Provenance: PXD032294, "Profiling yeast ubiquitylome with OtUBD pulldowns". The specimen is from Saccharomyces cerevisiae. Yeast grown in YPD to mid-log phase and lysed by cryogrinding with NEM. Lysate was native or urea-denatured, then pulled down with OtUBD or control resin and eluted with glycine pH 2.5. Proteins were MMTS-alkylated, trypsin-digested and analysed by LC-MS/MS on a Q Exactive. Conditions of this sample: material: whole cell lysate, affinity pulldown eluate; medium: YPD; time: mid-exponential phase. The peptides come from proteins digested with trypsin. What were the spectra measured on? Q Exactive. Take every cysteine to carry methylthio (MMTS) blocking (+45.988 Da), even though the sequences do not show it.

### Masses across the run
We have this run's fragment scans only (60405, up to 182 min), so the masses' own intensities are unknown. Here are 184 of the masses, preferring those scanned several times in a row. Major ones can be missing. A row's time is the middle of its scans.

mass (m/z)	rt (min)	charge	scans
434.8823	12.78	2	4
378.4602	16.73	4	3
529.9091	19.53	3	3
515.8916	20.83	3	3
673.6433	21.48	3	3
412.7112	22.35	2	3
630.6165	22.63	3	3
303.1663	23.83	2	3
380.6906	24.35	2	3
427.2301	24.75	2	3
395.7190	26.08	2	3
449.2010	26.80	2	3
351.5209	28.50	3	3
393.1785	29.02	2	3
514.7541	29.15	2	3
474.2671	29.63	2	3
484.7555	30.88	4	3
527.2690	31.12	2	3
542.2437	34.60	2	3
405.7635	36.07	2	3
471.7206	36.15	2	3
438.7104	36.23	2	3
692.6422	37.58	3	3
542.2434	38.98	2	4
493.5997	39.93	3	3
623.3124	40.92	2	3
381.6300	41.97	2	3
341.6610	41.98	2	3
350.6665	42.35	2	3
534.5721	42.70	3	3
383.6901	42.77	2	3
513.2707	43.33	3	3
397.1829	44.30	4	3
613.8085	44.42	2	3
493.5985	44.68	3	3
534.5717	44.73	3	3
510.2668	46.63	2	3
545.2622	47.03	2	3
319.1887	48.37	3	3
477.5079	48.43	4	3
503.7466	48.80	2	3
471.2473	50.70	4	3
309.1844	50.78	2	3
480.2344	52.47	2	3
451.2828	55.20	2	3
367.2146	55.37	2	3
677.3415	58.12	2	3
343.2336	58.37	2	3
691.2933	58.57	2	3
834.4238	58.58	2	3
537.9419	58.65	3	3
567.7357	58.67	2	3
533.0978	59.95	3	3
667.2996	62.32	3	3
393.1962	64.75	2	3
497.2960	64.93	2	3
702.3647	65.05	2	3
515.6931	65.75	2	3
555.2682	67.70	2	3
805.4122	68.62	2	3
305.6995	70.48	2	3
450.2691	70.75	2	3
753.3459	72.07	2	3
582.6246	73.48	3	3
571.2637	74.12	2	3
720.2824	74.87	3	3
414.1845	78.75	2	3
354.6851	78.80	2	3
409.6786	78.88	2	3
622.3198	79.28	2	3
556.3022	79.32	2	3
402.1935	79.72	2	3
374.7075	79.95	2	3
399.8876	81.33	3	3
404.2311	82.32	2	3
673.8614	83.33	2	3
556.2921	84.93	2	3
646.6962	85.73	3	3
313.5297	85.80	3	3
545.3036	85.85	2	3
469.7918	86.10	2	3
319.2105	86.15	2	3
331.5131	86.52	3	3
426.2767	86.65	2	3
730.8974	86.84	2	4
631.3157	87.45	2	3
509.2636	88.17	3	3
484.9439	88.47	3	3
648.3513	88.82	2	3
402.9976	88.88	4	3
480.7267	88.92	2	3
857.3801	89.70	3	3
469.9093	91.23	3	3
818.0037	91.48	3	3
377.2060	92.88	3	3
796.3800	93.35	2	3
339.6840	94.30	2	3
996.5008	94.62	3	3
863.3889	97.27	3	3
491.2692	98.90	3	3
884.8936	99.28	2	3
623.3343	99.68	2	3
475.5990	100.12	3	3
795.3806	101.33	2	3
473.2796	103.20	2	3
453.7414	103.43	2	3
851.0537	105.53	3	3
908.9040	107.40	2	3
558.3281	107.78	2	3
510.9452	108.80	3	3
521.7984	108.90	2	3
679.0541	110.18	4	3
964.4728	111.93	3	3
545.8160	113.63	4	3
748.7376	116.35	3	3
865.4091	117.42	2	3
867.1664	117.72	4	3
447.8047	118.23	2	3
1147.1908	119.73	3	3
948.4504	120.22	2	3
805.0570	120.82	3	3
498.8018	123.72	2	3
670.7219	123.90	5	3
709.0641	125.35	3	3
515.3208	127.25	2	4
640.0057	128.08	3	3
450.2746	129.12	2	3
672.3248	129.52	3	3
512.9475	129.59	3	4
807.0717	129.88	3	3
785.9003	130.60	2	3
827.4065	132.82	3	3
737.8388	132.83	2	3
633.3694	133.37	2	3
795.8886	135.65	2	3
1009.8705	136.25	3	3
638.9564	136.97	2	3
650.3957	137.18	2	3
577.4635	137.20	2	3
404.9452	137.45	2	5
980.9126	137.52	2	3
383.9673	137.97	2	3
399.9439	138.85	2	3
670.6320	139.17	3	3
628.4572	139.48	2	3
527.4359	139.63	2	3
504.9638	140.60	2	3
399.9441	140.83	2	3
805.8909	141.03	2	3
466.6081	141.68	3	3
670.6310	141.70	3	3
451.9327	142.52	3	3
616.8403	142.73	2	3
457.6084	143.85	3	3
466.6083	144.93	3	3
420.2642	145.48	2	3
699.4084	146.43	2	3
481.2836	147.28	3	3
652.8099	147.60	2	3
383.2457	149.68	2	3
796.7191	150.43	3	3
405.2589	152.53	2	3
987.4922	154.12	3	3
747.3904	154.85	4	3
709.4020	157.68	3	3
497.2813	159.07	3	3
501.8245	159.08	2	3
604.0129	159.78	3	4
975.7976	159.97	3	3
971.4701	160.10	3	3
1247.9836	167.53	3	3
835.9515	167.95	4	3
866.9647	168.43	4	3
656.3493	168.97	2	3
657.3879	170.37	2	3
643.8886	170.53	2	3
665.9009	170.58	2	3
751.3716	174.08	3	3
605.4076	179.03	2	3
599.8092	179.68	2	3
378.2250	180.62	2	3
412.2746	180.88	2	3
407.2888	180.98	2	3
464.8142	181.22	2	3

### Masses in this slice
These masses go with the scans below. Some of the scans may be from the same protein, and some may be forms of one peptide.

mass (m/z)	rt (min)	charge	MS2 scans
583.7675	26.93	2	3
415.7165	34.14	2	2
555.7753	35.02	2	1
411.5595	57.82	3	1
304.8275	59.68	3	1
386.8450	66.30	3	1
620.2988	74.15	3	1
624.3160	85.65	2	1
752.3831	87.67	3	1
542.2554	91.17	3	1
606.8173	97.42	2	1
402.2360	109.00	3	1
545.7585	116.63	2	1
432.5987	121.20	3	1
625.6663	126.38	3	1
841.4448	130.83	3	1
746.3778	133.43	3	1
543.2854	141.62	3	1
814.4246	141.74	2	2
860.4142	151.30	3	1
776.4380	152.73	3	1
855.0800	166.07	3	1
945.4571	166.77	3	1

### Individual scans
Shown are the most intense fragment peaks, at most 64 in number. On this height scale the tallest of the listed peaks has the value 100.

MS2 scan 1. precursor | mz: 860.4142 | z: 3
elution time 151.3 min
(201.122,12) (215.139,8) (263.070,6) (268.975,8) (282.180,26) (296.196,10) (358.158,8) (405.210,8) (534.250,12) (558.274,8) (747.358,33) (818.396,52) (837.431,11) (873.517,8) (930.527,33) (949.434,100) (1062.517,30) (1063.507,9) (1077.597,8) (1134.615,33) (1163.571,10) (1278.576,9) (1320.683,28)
Peak annotations: 405.210 y3 | 534.250 y4 | 747.358 y6 | 818.396 y7 | 949.434 y8 | 1062.517 y9 | 1163.571 y10 | 201.122 b2 | 558.274 b5 | 296.196 b3-H2O | 837.431 b8-H2O | 215.139 internal-TI | 263.070 internal-M(+15.99)D | 358.158 internal-IED
Matches:
1. VTIEDPSIVAEM(+15.99)DTIMANVETER (prob. 90%)
Protein: High-affinity glucose transporter HXT2 (HXT2, P23585)

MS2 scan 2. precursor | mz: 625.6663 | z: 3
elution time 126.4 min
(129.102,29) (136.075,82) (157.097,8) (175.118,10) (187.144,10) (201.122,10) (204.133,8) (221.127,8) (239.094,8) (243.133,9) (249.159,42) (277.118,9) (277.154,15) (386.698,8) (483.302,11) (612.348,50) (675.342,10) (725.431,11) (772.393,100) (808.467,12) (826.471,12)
Peak annotations: 175.118 y1 | 675.342 y7 | 772.393 y8 | 386.698 y8^2 | 483.302 b5 | 612.348 b6 | 725.431 b7 | 826.471 b8 | 808.467 b8-H2O | 129.102 internal-GV-CO | 157.097 internal-GV | 243.133 internal-LE | 277.118 internal-FE
Matches:
1. RGGVLEITFEPSGLEGGR at M+1 (prob. 90%)
Protein: Ribosomal lysine N-methyltransferase 5 (RKM5, Q12367)

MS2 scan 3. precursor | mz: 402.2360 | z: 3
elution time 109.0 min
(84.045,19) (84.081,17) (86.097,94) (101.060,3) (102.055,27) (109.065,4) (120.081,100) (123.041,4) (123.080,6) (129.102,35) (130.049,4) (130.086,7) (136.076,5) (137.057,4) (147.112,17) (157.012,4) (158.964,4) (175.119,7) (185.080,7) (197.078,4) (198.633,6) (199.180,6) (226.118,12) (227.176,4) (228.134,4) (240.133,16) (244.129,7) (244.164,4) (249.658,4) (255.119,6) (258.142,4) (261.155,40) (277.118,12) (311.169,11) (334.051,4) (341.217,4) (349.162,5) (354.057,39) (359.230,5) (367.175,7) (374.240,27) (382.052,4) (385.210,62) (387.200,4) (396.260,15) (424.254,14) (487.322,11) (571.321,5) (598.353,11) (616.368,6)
Peak annotations: 147.112 y1 | 261.155 y2 | 374.240 y3 | 487.322 y4 | 244.164 y4^2 | 616.368 y5 | 258.142 b2 | 129.102 y1-H2O | 130.086 y1-NH3 | 244.129 y2-NH3 | 598.353 y5-H2O | 240.133 b2-H2O | 311.169 b3-H2O | 424.254 b4-H2O | 571.321 b5-H2O | 102.055 a1 | 199.180 internal-IL-CO | 227.176 internal-IL | 228.134 internal-LN | 277.118 internal-FE | 341.217 internal-ILN | 84.045 E-H2O immonium | 84.081 K-NH3 immonium | 86.097 L/I immonium | 120.081 F immonium
Matches:
1. EKAIFEILNK (prob. 99%)
Protein: V-type proton ATPase subunit a, vacuolar isoform (VPH1, P32563)

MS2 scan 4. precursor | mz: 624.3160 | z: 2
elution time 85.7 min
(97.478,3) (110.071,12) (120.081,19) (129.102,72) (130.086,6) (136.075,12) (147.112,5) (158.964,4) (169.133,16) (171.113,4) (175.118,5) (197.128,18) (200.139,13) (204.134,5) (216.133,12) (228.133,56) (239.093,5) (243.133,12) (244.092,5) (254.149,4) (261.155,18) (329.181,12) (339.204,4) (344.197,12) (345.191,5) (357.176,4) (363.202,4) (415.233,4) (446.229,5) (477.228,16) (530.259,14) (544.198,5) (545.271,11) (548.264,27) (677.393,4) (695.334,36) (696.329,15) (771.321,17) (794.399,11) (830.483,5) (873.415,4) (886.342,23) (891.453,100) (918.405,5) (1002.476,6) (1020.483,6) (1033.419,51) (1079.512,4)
Peak annotations: 147.112 y1 | 261.155 y2 | 477.228 y4 | 548.264 y5 | 695.334 y6 | 794.399 y7 | 891.453 y8 | 446.229 y8^2 | 1020.483 y9 | 228.133 b3 | 357.176 b4 | 129.102 y1-H2O | 130.086 y1-NH3 | 530.259 y5-H2O | 1002.476 y9-H2O | 200.139 a3 | 329.181 a4 | 169.133 internal-PV-CO | 171.113 internal-GI | 197.128 internal-PV | 243.133 internal-IE | 344.197 internal-PVF | 415.233 internal-PVFA | 120.081 F immonium
Matches:
1. GGIEPVFATDNK (prob. 99%)
Protein: Ubiquitin carboxyl-terminal hydrolase 15 (UBP15, P50101)

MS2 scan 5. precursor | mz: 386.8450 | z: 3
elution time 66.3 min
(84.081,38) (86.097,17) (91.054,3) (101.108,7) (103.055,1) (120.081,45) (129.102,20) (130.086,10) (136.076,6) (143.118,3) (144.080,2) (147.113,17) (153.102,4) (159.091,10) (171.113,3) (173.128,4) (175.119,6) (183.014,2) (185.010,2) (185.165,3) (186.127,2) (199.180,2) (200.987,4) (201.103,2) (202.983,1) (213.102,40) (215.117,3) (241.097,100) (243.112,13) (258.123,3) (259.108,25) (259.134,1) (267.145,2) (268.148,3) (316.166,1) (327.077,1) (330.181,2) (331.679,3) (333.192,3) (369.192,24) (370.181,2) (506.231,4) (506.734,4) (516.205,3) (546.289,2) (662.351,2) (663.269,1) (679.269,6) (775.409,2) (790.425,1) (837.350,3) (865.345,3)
Peak annotations: 147.113 y1 | 333.192 y2 | 506.231 y7^2 | 663.269 b5 | 129.102 y1-H2O | 130.086 y1-NH3 | 316.166 y2-NH3 | 201.103 b3-H2O^2 | 259.108 b4-NH3^2 | 516.205 internal-DRDE | 84.081 K-NH3 immonium | 101.108 K immonium | 120.081 F immonium | 136.076 Y immonium | 159.091 W immonium | 506.734 y7^2 isotope
Matches:
1. FDRDEYWK (prob. 80%)
2. something unlisted (prob. 20%)
Protein: U3 small nucleolar RNA-associated protein 10 (UTP10, P42945), if the peptide is right

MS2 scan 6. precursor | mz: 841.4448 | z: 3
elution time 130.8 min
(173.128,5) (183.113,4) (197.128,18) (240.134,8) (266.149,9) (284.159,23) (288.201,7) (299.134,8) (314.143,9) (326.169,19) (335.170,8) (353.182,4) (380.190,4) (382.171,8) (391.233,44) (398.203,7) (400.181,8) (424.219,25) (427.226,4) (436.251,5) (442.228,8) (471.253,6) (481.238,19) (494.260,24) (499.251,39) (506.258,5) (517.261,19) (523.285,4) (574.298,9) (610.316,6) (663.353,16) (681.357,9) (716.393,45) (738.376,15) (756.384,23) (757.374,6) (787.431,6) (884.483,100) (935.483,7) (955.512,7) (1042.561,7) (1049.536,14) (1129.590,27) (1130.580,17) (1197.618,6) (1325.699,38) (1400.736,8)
Peak annotations: 391.233 y3 | 506.258 y4 | 716.393 y6 | 787.431 y7 | 884.483 y8 | 955.512 y9 | 1042.561 y10 | 1129.590 y11 | 1325.699 y13 | 663.353 y13^2 | 517.261 b6 | 756.384 b9 | 1197.618 b14 | 299.134 b4-H2O | 400.181 b5-H2O | 499.251 b6-H2O | 738.376 b9-H2O | 197.128 internal-VP | 240.134 internal-PAA | 266.149 internal-PAP | 284.159 internal-PVS | 326.169 internal-PLD | 436.251 internal-PAAPV | 442.228 internal-PVSSA | 494.260 internal-PAPLD | 523.285 internal-PAAPVS
Matches:
1. TGGTTVPAAPVSSAPVSSAPAPLDPFK (prob. 90%)
Protein: Actin cytoskeleton-regulatory complex protein SLA1 (SLA1, P32790)

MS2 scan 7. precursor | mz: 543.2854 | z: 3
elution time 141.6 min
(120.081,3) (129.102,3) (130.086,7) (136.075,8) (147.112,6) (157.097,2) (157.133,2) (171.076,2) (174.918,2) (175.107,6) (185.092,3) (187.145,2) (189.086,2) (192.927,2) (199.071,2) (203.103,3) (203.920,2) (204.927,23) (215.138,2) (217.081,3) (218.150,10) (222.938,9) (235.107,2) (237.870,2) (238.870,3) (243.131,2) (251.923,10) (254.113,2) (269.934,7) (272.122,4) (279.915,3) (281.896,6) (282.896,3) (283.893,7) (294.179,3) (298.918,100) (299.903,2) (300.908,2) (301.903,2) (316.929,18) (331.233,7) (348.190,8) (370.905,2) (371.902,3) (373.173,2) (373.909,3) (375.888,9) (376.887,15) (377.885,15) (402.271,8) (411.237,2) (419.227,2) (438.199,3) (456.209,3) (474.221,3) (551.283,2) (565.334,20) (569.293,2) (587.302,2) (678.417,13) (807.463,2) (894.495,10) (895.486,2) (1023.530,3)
Peak annotations: 147.112 y1 | 218.150 y2 | 331.233 y3 | 402.271 y4 | 565.334 y5 | 678.417 y6 | 807.463 y7 | 894.495 y8 | 1023.530 y9 | 203.103 b2 | 129.102 y1-H2O | 130.086 y1-NH3 | 185.092 b2-H2O | 272.122 b3-H2O | 373.173 b4-H2O | 474.221 b5-H2O | 587.302 b6-H2O | 175.107 a2 | 348.190 internal-LYA | 419.227 internal-YAIA | 136.075 Y immonium
Matches:
1. TTSTTLESELYAIAK (prob. 99%)
Protein: V-type proton ATPase subunit a, vacuolar isoform (VPH1, P32563)

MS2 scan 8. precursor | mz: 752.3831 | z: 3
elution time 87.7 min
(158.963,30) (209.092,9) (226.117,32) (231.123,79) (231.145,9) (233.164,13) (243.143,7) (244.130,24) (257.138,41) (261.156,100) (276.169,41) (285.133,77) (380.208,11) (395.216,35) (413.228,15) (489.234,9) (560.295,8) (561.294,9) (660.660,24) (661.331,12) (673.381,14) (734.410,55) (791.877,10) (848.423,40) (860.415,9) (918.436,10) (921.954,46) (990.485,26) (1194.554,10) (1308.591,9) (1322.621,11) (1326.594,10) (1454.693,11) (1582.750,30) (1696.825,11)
Peak annotations: 261.156 y2 | 1454.693 y13 | 1582.750 y14 | 791.877 y14^2 | 848.423 y15^2 | 921.954 y16^2 | 990.485 y17^2 | 660.660 y17^3 | 276.169 b2 | 413.228 b3 | 560.295 b4 | 673.381 b5 | 243.143 y2-H2O | 244.130 y2-NH3 | 395.216 b3-H2O | 257.138 internal-HF-CO | 285.133 internal-HF
Matches:
1. FKHFIQGGSFGNREEFINK (prob. 90%)
Protein: Large ribosomal subunit protein uL30A (RPL7A, P05737) (or a close relative)

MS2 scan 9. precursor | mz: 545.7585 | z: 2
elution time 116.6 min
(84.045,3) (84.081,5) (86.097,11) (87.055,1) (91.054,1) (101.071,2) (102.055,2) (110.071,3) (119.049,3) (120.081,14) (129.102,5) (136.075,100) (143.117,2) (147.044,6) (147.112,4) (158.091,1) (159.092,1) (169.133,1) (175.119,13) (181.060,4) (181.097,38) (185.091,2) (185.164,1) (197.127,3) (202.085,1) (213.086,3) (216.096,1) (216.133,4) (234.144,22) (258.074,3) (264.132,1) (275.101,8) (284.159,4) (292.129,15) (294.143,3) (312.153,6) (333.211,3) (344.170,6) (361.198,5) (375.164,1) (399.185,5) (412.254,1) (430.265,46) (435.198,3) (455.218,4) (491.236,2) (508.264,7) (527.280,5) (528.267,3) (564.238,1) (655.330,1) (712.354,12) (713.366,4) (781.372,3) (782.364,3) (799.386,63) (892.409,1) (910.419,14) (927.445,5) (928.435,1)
Peak annotations: 175.119 y1 | 361.198 y2 | 508.264 y3 | 655.330 y4 | 712.354 y5 | 799.386 y6 | 927.445 y7 | 292.129 b2 | 158.091 y1-NH3 | 344.170 y2-NH3 | 491.236 y3-NH3 | 781.372 y6-H2O | 782.364 y6-NH3 | 910.419 y7-NH3 | 455.218 y7-H2O^2 | 275.101 b2-NH3 | 264.132 a2 | 216.096 internal-QS | 84.045 Q-NH3 immonium | 101.071 Q immonium | 120.081 F immonium | 136.075 Y immonium | 159.092 W immonium
Matches:
1. YQSGFFWR (prob. 99%)
Protein: Glycolipid 2-alpha-mannosyltransferase (KRE2, P27809)

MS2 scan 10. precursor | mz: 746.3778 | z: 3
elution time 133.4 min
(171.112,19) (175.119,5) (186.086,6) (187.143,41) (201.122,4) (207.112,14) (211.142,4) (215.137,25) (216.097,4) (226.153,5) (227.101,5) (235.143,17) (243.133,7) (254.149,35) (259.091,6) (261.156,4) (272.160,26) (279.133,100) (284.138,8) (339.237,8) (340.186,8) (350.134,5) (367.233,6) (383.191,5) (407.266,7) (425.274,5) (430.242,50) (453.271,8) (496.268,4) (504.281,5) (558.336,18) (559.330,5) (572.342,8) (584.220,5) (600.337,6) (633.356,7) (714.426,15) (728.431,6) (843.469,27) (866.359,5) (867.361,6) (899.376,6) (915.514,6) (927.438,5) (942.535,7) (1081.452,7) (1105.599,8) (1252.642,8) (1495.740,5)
Peak annotations: 430.242 y3 | 558.336 y4 | 714.426 y6 | 843.469 y7 | 942.535 y8 | 1105.599 y9 | 1252.642 y10 | 171.112 b2 | 272.160 b3 | 207.112 y3-NH3^2 | 254.149 b3-H2O | 367.233 b4-H2O | 496.268 b5-H2O | 187.143 internal-LT-CO | 215.137 internal-LT | 226.153 internal-KP | 243.133 internal-LE | 259.091 internal-EE | 284.138 internal-PW
Matches:
1. GLTLEEVNEM(+15.99)YVEGVKPWK (prob. 99%)
Protein: High-affinity glucose transporter HXT2 (HXT2, P23585)

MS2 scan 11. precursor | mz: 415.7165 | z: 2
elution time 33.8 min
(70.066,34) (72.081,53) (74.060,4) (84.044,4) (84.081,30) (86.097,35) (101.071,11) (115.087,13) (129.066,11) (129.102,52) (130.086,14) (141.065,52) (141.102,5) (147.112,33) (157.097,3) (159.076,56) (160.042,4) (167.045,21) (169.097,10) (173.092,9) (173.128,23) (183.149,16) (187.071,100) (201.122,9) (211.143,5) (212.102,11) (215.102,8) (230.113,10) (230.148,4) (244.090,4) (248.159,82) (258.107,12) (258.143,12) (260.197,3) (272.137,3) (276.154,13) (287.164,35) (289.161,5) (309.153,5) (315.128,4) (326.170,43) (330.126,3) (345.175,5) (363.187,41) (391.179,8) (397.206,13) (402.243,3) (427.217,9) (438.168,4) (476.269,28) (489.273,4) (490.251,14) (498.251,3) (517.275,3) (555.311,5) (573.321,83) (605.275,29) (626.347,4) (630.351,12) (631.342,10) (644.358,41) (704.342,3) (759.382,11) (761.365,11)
Peak annotations: 147.112 y1 | 248.159 y2 | 363.187 y3 | 476.269 y4 | 573.321 y5 | 287.164 y5^2 | 644.358 y6 | 759.382 y7 | 187.071 b2 | 258.107 b3 | 129.102 y1-H2O | 130.086 y1-NH3 | 230.148 y2-H2O | 345.175 y3-H2O | 555.311 y5-H2O | 626.347 y6-H2O | 159.076 a2 | 230.113 a3 | 141.102 internal-AP-CO | 169.097 internal-AP | 183.149 internal-PI-CO | 211.143 internal-PI | 326.170 internal-PID | 397.206 internal-DAPI | 427.217 internal-PIDT | 70.066 P immonium | 74.060 T immonium | 84.081 K-NH3 immonium | 86.097 L/I immonium
Matches:
1. ADAPIDTK (prob. 99%)
Protein: Glycolipid 2-alpha-mannosyltransferase (KRE2, P27809)
Likely interfering peptide: AGVDVDEK, charge 2, m/z 416.70; its peaks: 129.066 b2 | 276.154 y2 | 391.179 y3 | 490.251 y4 | 605.275 y5 | 704.342 y6 | 761.365 y7

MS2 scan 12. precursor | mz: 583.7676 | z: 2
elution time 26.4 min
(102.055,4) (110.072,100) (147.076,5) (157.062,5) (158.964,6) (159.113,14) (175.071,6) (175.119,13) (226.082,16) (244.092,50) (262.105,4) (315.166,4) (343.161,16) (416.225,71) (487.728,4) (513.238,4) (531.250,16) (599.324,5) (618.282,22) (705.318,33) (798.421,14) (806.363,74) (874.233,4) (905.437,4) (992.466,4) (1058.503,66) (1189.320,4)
Peak annotations: none
Matches: not identified

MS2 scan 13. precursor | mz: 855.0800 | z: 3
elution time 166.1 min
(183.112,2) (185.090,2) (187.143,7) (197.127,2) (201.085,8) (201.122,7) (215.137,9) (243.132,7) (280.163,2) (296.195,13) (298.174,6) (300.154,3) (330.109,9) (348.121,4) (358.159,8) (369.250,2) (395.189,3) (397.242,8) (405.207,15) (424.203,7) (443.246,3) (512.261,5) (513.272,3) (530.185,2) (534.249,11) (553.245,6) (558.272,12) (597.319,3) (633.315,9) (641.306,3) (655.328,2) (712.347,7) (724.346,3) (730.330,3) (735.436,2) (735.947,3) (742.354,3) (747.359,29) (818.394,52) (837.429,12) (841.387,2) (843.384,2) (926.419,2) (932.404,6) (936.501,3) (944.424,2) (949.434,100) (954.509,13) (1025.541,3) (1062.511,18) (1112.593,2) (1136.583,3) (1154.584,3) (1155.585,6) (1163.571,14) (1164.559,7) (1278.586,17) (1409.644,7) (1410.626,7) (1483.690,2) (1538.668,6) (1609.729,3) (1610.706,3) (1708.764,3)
Compared with scan 1, the neutral mass is about 16.00 Da lighter. Recurring here: that scan's b5, y3, y4, y6, y7, y8, y9 and y10.
Peak annotations: 405.207 y3 | 534.249 y4 | 633.315 y5 | 747.359 y6 | 818.394 y7 | 949.434 y8 | 1062.511 y9 | 1163.571 y10 | 1278.586 y11 | 1409.644 y12 | 1538.668 y13 | 1609.729 y14 | 1708.764 y15 | 201.122 b2 | 443.246 b4 | 558.272 b5 | 655.328 b6 | 742.354 b7 | 954.509 b9 | 1025.541 b10 | 1154.584 b11 | 730.330 y6-NH3 | 932.404 y8-NH3 | 183.112 b2-H2O | 296.195 b3-H2O | 724.346 b7-H2O | 837.429 b8-H2O | 936.501 b9-H2O | 1136.583 b11-H2O | 1483.690 b14-H2O | 185.090 internal-PS | 187.143 internal-TI-CO | 197.127 internal-TI-H2O | 201.085 internal-AE | 215.137 internal-TI | 243.132 internal-IE | 280.163 internal-PSI-H2O | 298.174 internal-PSI | 300.154 internal-VAE | 330.109 internal-MDT-H2O | 348.121 internal-MDT | 358.159 internal-IED | 397.242 internal-PSIV | 597.319 internal-PSIVAE
Matches:
1. VTIEDPSIVAEMDTIMANVETER (prob. 99%)
Protein: High-affinity glucose transporter HXT2 (HXT2, P23585)

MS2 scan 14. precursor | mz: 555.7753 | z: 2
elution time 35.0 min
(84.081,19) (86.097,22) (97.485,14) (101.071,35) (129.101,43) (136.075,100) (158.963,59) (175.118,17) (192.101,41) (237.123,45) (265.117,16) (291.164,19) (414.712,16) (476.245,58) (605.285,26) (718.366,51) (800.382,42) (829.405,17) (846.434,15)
Peak annotations: 291.164 y3 | 476.245 y5 | 605.285 y6 | 718.366 y7 | 846.434 y8 | 265.117 b2 | 129.101 y1-H2O | 829.405 y8-NH3 | 414.712 y8-H2O^2 | 237.123 a2 | 84.081 K-NH3 immonium | 86.097 L/I immonium | 101.071 Q immonium | 136.075 Y immonium
Matches:
1. YTQLEGQSGK (prob. 99%)
Protein: Ribosomal lysine N-methyltransferase 5 (RKM5, Q12367)

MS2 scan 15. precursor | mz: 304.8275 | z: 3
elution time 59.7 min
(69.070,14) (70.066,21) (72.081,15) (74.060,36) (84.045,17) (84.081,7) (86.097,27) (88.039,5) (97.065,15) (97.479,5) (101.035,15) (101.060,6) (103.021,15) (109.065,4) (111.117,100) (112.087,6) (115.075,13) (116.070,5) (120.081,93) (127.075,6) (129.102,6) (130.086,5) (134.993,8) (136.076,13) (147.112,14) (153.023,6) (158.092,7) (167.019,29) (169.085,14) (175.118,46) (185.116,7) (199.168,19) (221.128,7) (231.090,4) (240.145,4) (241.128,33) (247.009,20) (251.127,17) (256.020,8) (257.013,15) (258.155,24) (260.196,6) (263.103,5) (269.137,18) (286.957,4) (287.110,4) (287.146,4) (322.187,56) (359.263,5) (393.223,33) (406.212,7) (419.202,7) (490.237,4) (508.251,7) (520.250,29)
Peak annotations: 175.118 y1 | 322.187 y2 | 393.223 y3 | 508.251 y4 | 406.212 y6^2 | 258.155 b2 | 520.250 b4 | 158.092 y1-NH3 | 490.237 y4-H2O | 240.145 b2-H2O | 241.128 b2-NH3 | 287.146 b5-H2O^2 | 74.060 a1 | 263.103 internal-FD | 419.202 internal-RFD | 88.039 D immonium | 112.087 R-NH3 immonium | 120.081 F immonium
Matches:
1. TRFDAFR (prob. 99%)
Protein: Anthranilate synthase component 1 (TRP2, P00899)

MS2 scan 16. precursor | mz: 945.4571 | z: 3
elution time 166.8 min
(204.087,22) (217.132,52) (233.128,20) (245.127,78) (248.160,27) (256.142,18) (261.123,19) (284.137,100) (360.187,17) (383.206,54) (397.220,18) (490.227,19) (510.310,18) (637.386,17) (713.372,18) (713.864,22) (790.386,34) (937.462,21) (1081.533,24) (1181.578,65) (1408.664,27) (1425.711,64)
Peak annotations: 248.160 y2 | 1425.711 y12 | 713.372 y12^2 | 245.127 b2 | 790.386 b6 | 937.462 b7 | 217.132 a2 | 383.206 internal-PWV
Matches:
1. FPYPWVFLN(+0.98)DEPFTEEFKEAVTK (prob. 55%)
2. something unlisted (prob. 45%)
Protein: Glycolipid 2-alpha-mannosyltransferase (KRE2, P27809), if the peptide is right

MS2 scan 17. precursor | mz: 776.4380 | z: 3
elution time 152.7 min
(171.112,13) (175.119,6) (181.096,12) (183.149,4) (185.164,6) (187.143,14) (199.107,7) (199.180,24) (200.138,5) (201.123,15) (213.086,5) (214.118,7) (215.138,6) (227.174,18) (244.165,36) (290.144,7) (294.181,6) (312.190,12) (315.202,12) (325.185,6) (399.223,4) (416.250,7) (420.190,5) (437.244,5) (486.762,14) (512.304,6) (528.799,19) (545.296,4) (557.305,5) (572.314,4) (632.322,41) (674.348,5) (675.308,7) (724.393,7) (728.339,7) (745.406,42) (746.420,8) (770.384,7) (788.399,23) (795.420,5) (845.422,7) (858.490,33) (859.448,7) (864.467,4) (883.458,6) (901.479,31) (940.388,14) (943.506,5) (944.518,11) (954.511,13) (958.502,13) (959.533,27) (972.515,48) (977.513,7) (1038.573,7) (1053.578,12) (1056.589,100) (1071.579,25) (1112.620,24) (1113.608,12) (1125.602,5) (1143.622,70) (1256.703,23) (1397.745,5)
Peak annotations: 244.165 y2 | 315.202 y3 | 416.250 y4 | 545.296 y5 | 632.322 y6 | 745.406 y7 | 858.490 y8 | 959.533 y9 | 1056.589 y10 | 528.799 y10^2 | 1143.622 y11 | 572.314 y11^2 | 1256.703 y12 | 227.174 b2 | 674.348 b7 | 788.399 b9 | 901.479 b10 | 972.515 b11 | 1071.579 b12 | 399.223 y4-NH3 | 1038.573 y10-H2O | 1125.602 y11-H2O | 724.393 b9-CH4SO | 770.384 b9-H2O | 954.511 b11-H2O | 1053.578 b12-H2O | 199.180 a2 | 944.518 a11 | 171.112 internal-GI | 181.096 internal-PT-H2O | 187.143 internal-TL-CO | 199.107 internal-PT | 201.123 internal-IS | 214.118 internal-GVG | 215.138 internal-TL | 294.181 internal-PTL-H2O | 312.190 internal-PTL | 512.304 internal-PTLIS
Matches:
1. IISGM(+15.99)GVGGIAVLSPTLISETAPK (prob. 99%)
Protein: High-affinity glucose transporter HXT2 (HXT2, P23585)

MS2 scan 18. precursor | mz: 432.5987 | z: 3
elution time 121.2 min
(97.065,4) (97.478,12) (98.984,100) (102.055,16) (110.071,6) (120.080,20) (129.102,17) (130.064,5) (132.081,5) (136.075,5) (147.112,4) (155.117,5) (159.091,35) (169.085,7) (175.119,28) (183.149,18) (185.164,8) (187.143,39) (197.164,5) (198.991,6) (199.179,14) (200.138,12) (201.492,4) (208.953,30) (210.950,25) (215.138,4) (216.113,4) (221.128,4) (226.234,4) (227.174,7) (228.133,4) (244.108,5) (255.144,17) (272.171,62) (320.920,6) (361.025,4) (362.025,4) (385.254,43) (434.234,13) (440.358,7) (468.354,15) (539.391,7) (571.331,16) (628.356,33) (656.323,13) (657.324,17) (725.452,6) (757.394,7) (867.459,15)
Peak annotations: 175.119 y1 | 272.171 y2 | 385.254 y3 | 571.331 y4 | 628.356 y5 | 757.394 y6 | 468.354 b4 | 539.391 b5 | 725.452 b7 | 255.144 y2-NH3 | 440.358 a4 | 102.055 E immonium | 159.091 W immonium
Matches:
1. KILIAEGWIPR (prob. 99%)
Protein: V-type proton ATPase subunit a, vacuolar isoform (VPH1, P32563)

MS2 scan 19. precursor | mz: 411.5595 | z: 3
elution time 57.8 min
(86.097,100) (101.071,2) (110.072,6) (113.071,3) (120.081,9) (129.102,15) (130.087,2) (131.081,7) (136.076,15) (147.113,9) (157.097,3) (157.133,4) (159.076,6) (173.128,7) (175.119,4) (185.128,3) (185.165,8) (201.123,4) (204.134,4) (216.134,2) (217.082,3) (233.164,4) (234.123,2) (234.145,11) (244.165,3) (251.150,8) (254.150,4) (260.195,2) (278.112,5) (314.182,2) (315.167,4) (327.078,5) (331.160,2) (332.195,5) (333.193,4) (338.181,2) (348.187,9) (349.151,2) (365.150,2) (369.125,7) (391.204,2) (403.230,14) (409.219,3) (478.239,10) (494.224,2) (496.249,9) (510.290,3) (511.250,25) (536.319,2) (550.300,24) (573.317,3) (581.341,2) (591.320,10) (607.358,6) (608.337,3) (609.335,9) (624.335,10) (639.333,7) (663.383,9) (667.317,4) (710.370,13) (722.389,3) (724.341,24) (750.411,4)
Peak annotations: 147.113 y1 | 234.145 y2 | 348.187 y3 | 511.250 y4 | 624.335 y5 | 251.150 b2 | 338.181 b3 | 409.219 b4 | 496.249 b5 | 609.335 b6 | 129.102 y1-H2O | 130.087 y1-NH3 | 216.134 y2-H2O | 331.160 y3-NH3 | 494.224 y4-NH3 | 391.204 b4-H2O | 478.239 b5-H2O | 591.320 b6-H2O | 581.341 a6 | 131.081 internal-SA-CO | 159.076 internal-SA | 173.128 internal-SL-CO | 201.123 internal-SL | 278.112 internal-YN | 86.097 L/I immonium | 110.072 H immonium | 136.076 Y immonium
Matches:
1. LHSASLIYNSK (prob. 99%)
Protein: U3 small nucleolar RNA-associated protein 10 (UTP10, P42945)

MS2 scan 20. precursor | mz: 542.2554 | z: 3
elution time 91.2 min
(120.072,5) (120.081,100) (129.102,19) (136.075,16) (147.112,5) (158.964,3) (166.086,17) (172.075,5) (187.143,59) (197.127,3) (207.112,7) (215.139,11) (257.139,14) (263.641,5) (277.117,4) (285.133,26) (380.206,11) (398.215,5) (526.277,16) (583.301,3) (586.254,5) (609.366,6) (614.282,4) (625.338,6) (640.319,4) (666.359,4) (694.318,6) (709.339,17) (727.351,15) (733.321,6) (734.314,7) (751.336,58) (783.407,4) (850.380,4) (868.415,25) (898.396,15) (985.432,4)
Peak annotations: 166.086 y1 | 694.318 y5 | 751.336 y6 | 898.396 y7 | 985.432 y8 | 614.282 y11^2 | 285.133 b2 | 398.215 b3 | 526.277 b4 | 263.641 b4^2 | 583.301 b5 | 640.319 b6 | 727.351 b7 | 277.117 y2-H2O | 733.321 y6-H2O | 734.314 y6-NH3 | 380.206 b3-H2O | 709.339 b7-H2O | 257.139 a2 | 120.081 F immonium
Matches:
1. HFIQGGSFGNREEF (prob. 99%)
Protein: Large ribosomal subunit protein uL30A (RPL7A, P05737) (or a close relative)

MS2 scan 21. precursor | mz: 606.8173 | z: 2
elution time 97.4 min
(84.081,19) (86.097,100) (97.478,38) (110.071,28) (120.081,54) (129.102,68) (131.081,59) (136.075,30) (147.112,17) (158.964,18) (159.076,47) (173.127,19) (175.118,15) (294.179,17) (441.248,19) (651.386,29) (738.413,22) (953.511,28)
Peak annotations: 147.112 y1 | 294.179 y2 | 441.248 y3 | 651.386 y5 | 738.413 y6 | 953.511 y8 | 159.076 b2 | 129.102 y1-H2O | 131.081 a2 | 84.081 K-NH3 immonium | 86.097 L/I immonium | 120.081 F immonium
Matches:
1. SATSQSPIFFK (prob. 99%)
Protein: U3 small nucleolar RNA-associated protein 10 (UTP10, P42945)

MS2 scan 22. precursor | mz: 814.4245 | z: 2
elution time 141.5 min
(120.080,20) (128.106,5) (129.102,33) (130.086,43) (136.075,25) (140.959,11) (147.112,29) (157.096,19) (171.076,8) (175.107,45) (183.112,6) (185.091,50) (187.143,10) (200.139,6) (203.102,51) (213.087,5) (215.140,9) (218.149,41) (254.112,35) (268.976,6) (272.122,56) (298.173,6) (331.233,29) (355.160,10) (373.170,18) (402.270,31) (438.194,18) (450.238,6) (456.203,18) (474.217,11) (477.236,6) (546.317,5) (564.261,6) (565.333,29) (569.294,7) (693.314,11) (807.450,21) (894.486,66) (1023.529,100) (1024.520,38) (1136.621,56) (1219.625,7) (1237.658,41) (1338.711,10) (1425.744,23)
The same neutral mass as scan 7, in a different charge state and at about the same time. Shared peaks include scan 7's b2, y1, y2, y3, y4, y5, y8 and y9.
Peak annotations: 147.112 y1 | 218.149 y2 | 331.233 y3 | 402.270 y4 | 565.333 y5 | 894.486 y8 | 1023.529 y9 | 1136.621 y10 | 1237.658 y11 | 1338.711 y12 | 1425.744 y13 | 203.102 b2 | 129.102 y1-H2O | 130.086 y1-NH3 | 200.139 y2-H2O | 185.091 b2-H2O | 272.122 b3-H2O | 373.170 b4-H2O | 474.217 b5-H2O | 175.107 a2 | 187.143 internal-TL-CO | 215.140 internal-TL | 477.236 internal-ELYA | 136.075 Y immonium
Matches:
1. TTSTTLESELYAIAK (prob. 99%)
Protein: V-type proton ATPase subunit a, vacuolar isoform (VPH1, P32563)

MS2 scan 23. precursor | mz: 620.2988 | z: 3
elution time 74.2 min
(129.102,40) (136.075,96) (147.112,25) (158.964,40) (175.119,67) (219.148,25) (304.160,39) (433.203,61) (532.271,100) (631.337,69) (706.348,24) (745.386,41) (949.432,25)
Peak annotations: 175.119 y1 | 304.160 y2 | 433.203 y3 | 532.271 y4 | 631.337 y5 | 745.386 y6 | 706.348 b6 | 949.432 b8 | 136.075 Y immonium
Matches:
1. KSTQNFENYNVVEER at M+2 (prob. 99%)
Protein: Uncharacterized protein YLR407W (YLR407W, Q06070)

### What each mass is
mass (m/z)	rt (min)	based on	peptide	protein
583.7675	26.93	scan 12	unlabelled	-
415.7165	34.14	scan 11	ADAPIDTK	KRE2
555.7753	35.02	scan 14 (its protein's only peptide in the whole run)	YTQLEGQSGK	RKM5 (rests on one peptide)
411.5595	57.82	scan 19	LHSASLIYNSK	UTP10
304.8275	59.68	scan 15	TRFDAFR	TRP2
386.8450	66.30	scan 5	FDRDEYWK (uncertain)	UTP10, if the peptide is right
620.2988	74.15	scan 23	KSTQNFENYNVVEER at M+2	YLR407W
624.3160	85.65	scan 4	GGIEPVFATDNK	UBP15
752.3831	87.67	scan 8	FKHFIQGGSFGNREEFINK	RPL7A (or a close relative)
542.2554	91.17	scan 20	HFIQGGSFGNREEF	RPL7A (or a close relative)
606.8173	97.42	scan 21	SATSQSPIFFK	UTP10
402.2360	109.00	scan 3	EKAIFEILNK	VPH1
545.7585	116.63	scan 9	YQSGFFWR	KRE2
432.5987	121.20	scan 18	KILIAEGWIPR	VPH1
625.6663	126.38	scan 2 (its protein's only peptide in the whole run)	RGGVLEITFEPSGLEGGR at M+1	RKM5 (rests on one peptide)
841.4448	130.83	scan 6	TGGTTVPAAPVSSAPVSSAPAPLDPFK	SLA1
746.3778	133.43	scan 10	GLTLEEVNEM(+15.99)YVEGVKPWK	HXT2
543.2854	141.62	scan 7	TTSTTLESELYAIAK	VPH1
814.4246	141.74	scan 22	TTSTTLESELYAIAK	VPH1
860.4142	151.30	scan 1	VTIEDPSIVAEM(+15.99)DTIMANVETER	HXT2
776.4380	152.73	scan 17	IISGM(+15.99)GVGGIAVLSPTLISETAPK	HXT2
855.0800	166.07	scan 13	VTIEDPSIVAEMDTIMANVETER	HXT2
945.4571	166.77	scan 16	FPYPWVFLN(+0.98)DEPFTEEFKEAVTK (uncertain)	KRE2, if the peptide is right

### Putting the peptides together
- Scans 1, 10, 13 and 17: 3 peptides of High-affinity glucose transporter HXT2 (HXT2, P23585). These scans cover residues 166-189, 273-295 and 509-527 of its 541 residues.
- Scans 2 and 14: 2 peptides of Ribosomal lysine N-methyltransferase 5 (RKM5, Q12367). These scans cover residues 21-30 and 41-58 of its 367 residues.
- Scans 3, 7, 18 and 22: 3 peptides of V-type proton ATPase subunit a, vacuolar isoform (VPH1, P32563). These scans cover residues 290-304, 316-325 and 333-343 of its 840 residues.
- Scans 8 and 20: 2 peptides of Large ribosomal subunit protein uL30A (RPL7A, P05737). These scans cover residues 220-238 of its 244 residues. Each could also come from a close relative.
- Scans 9 and 11: 2 peptides of Glycolipid 2-alpha-mannosyltransferase (KRE2, P27809). These scans cover residues 97-104 and 226-233 of its 442 residues. Scan 16 may belong here too.
- Scans 19 and 21: 2 peptides of U3 small nucleolar RNA-associated protein 10 (UTP10, P42945). These scans cover residues 28-38 and 1492-1502 of its 1769 residues. Scan 5 may belong here too.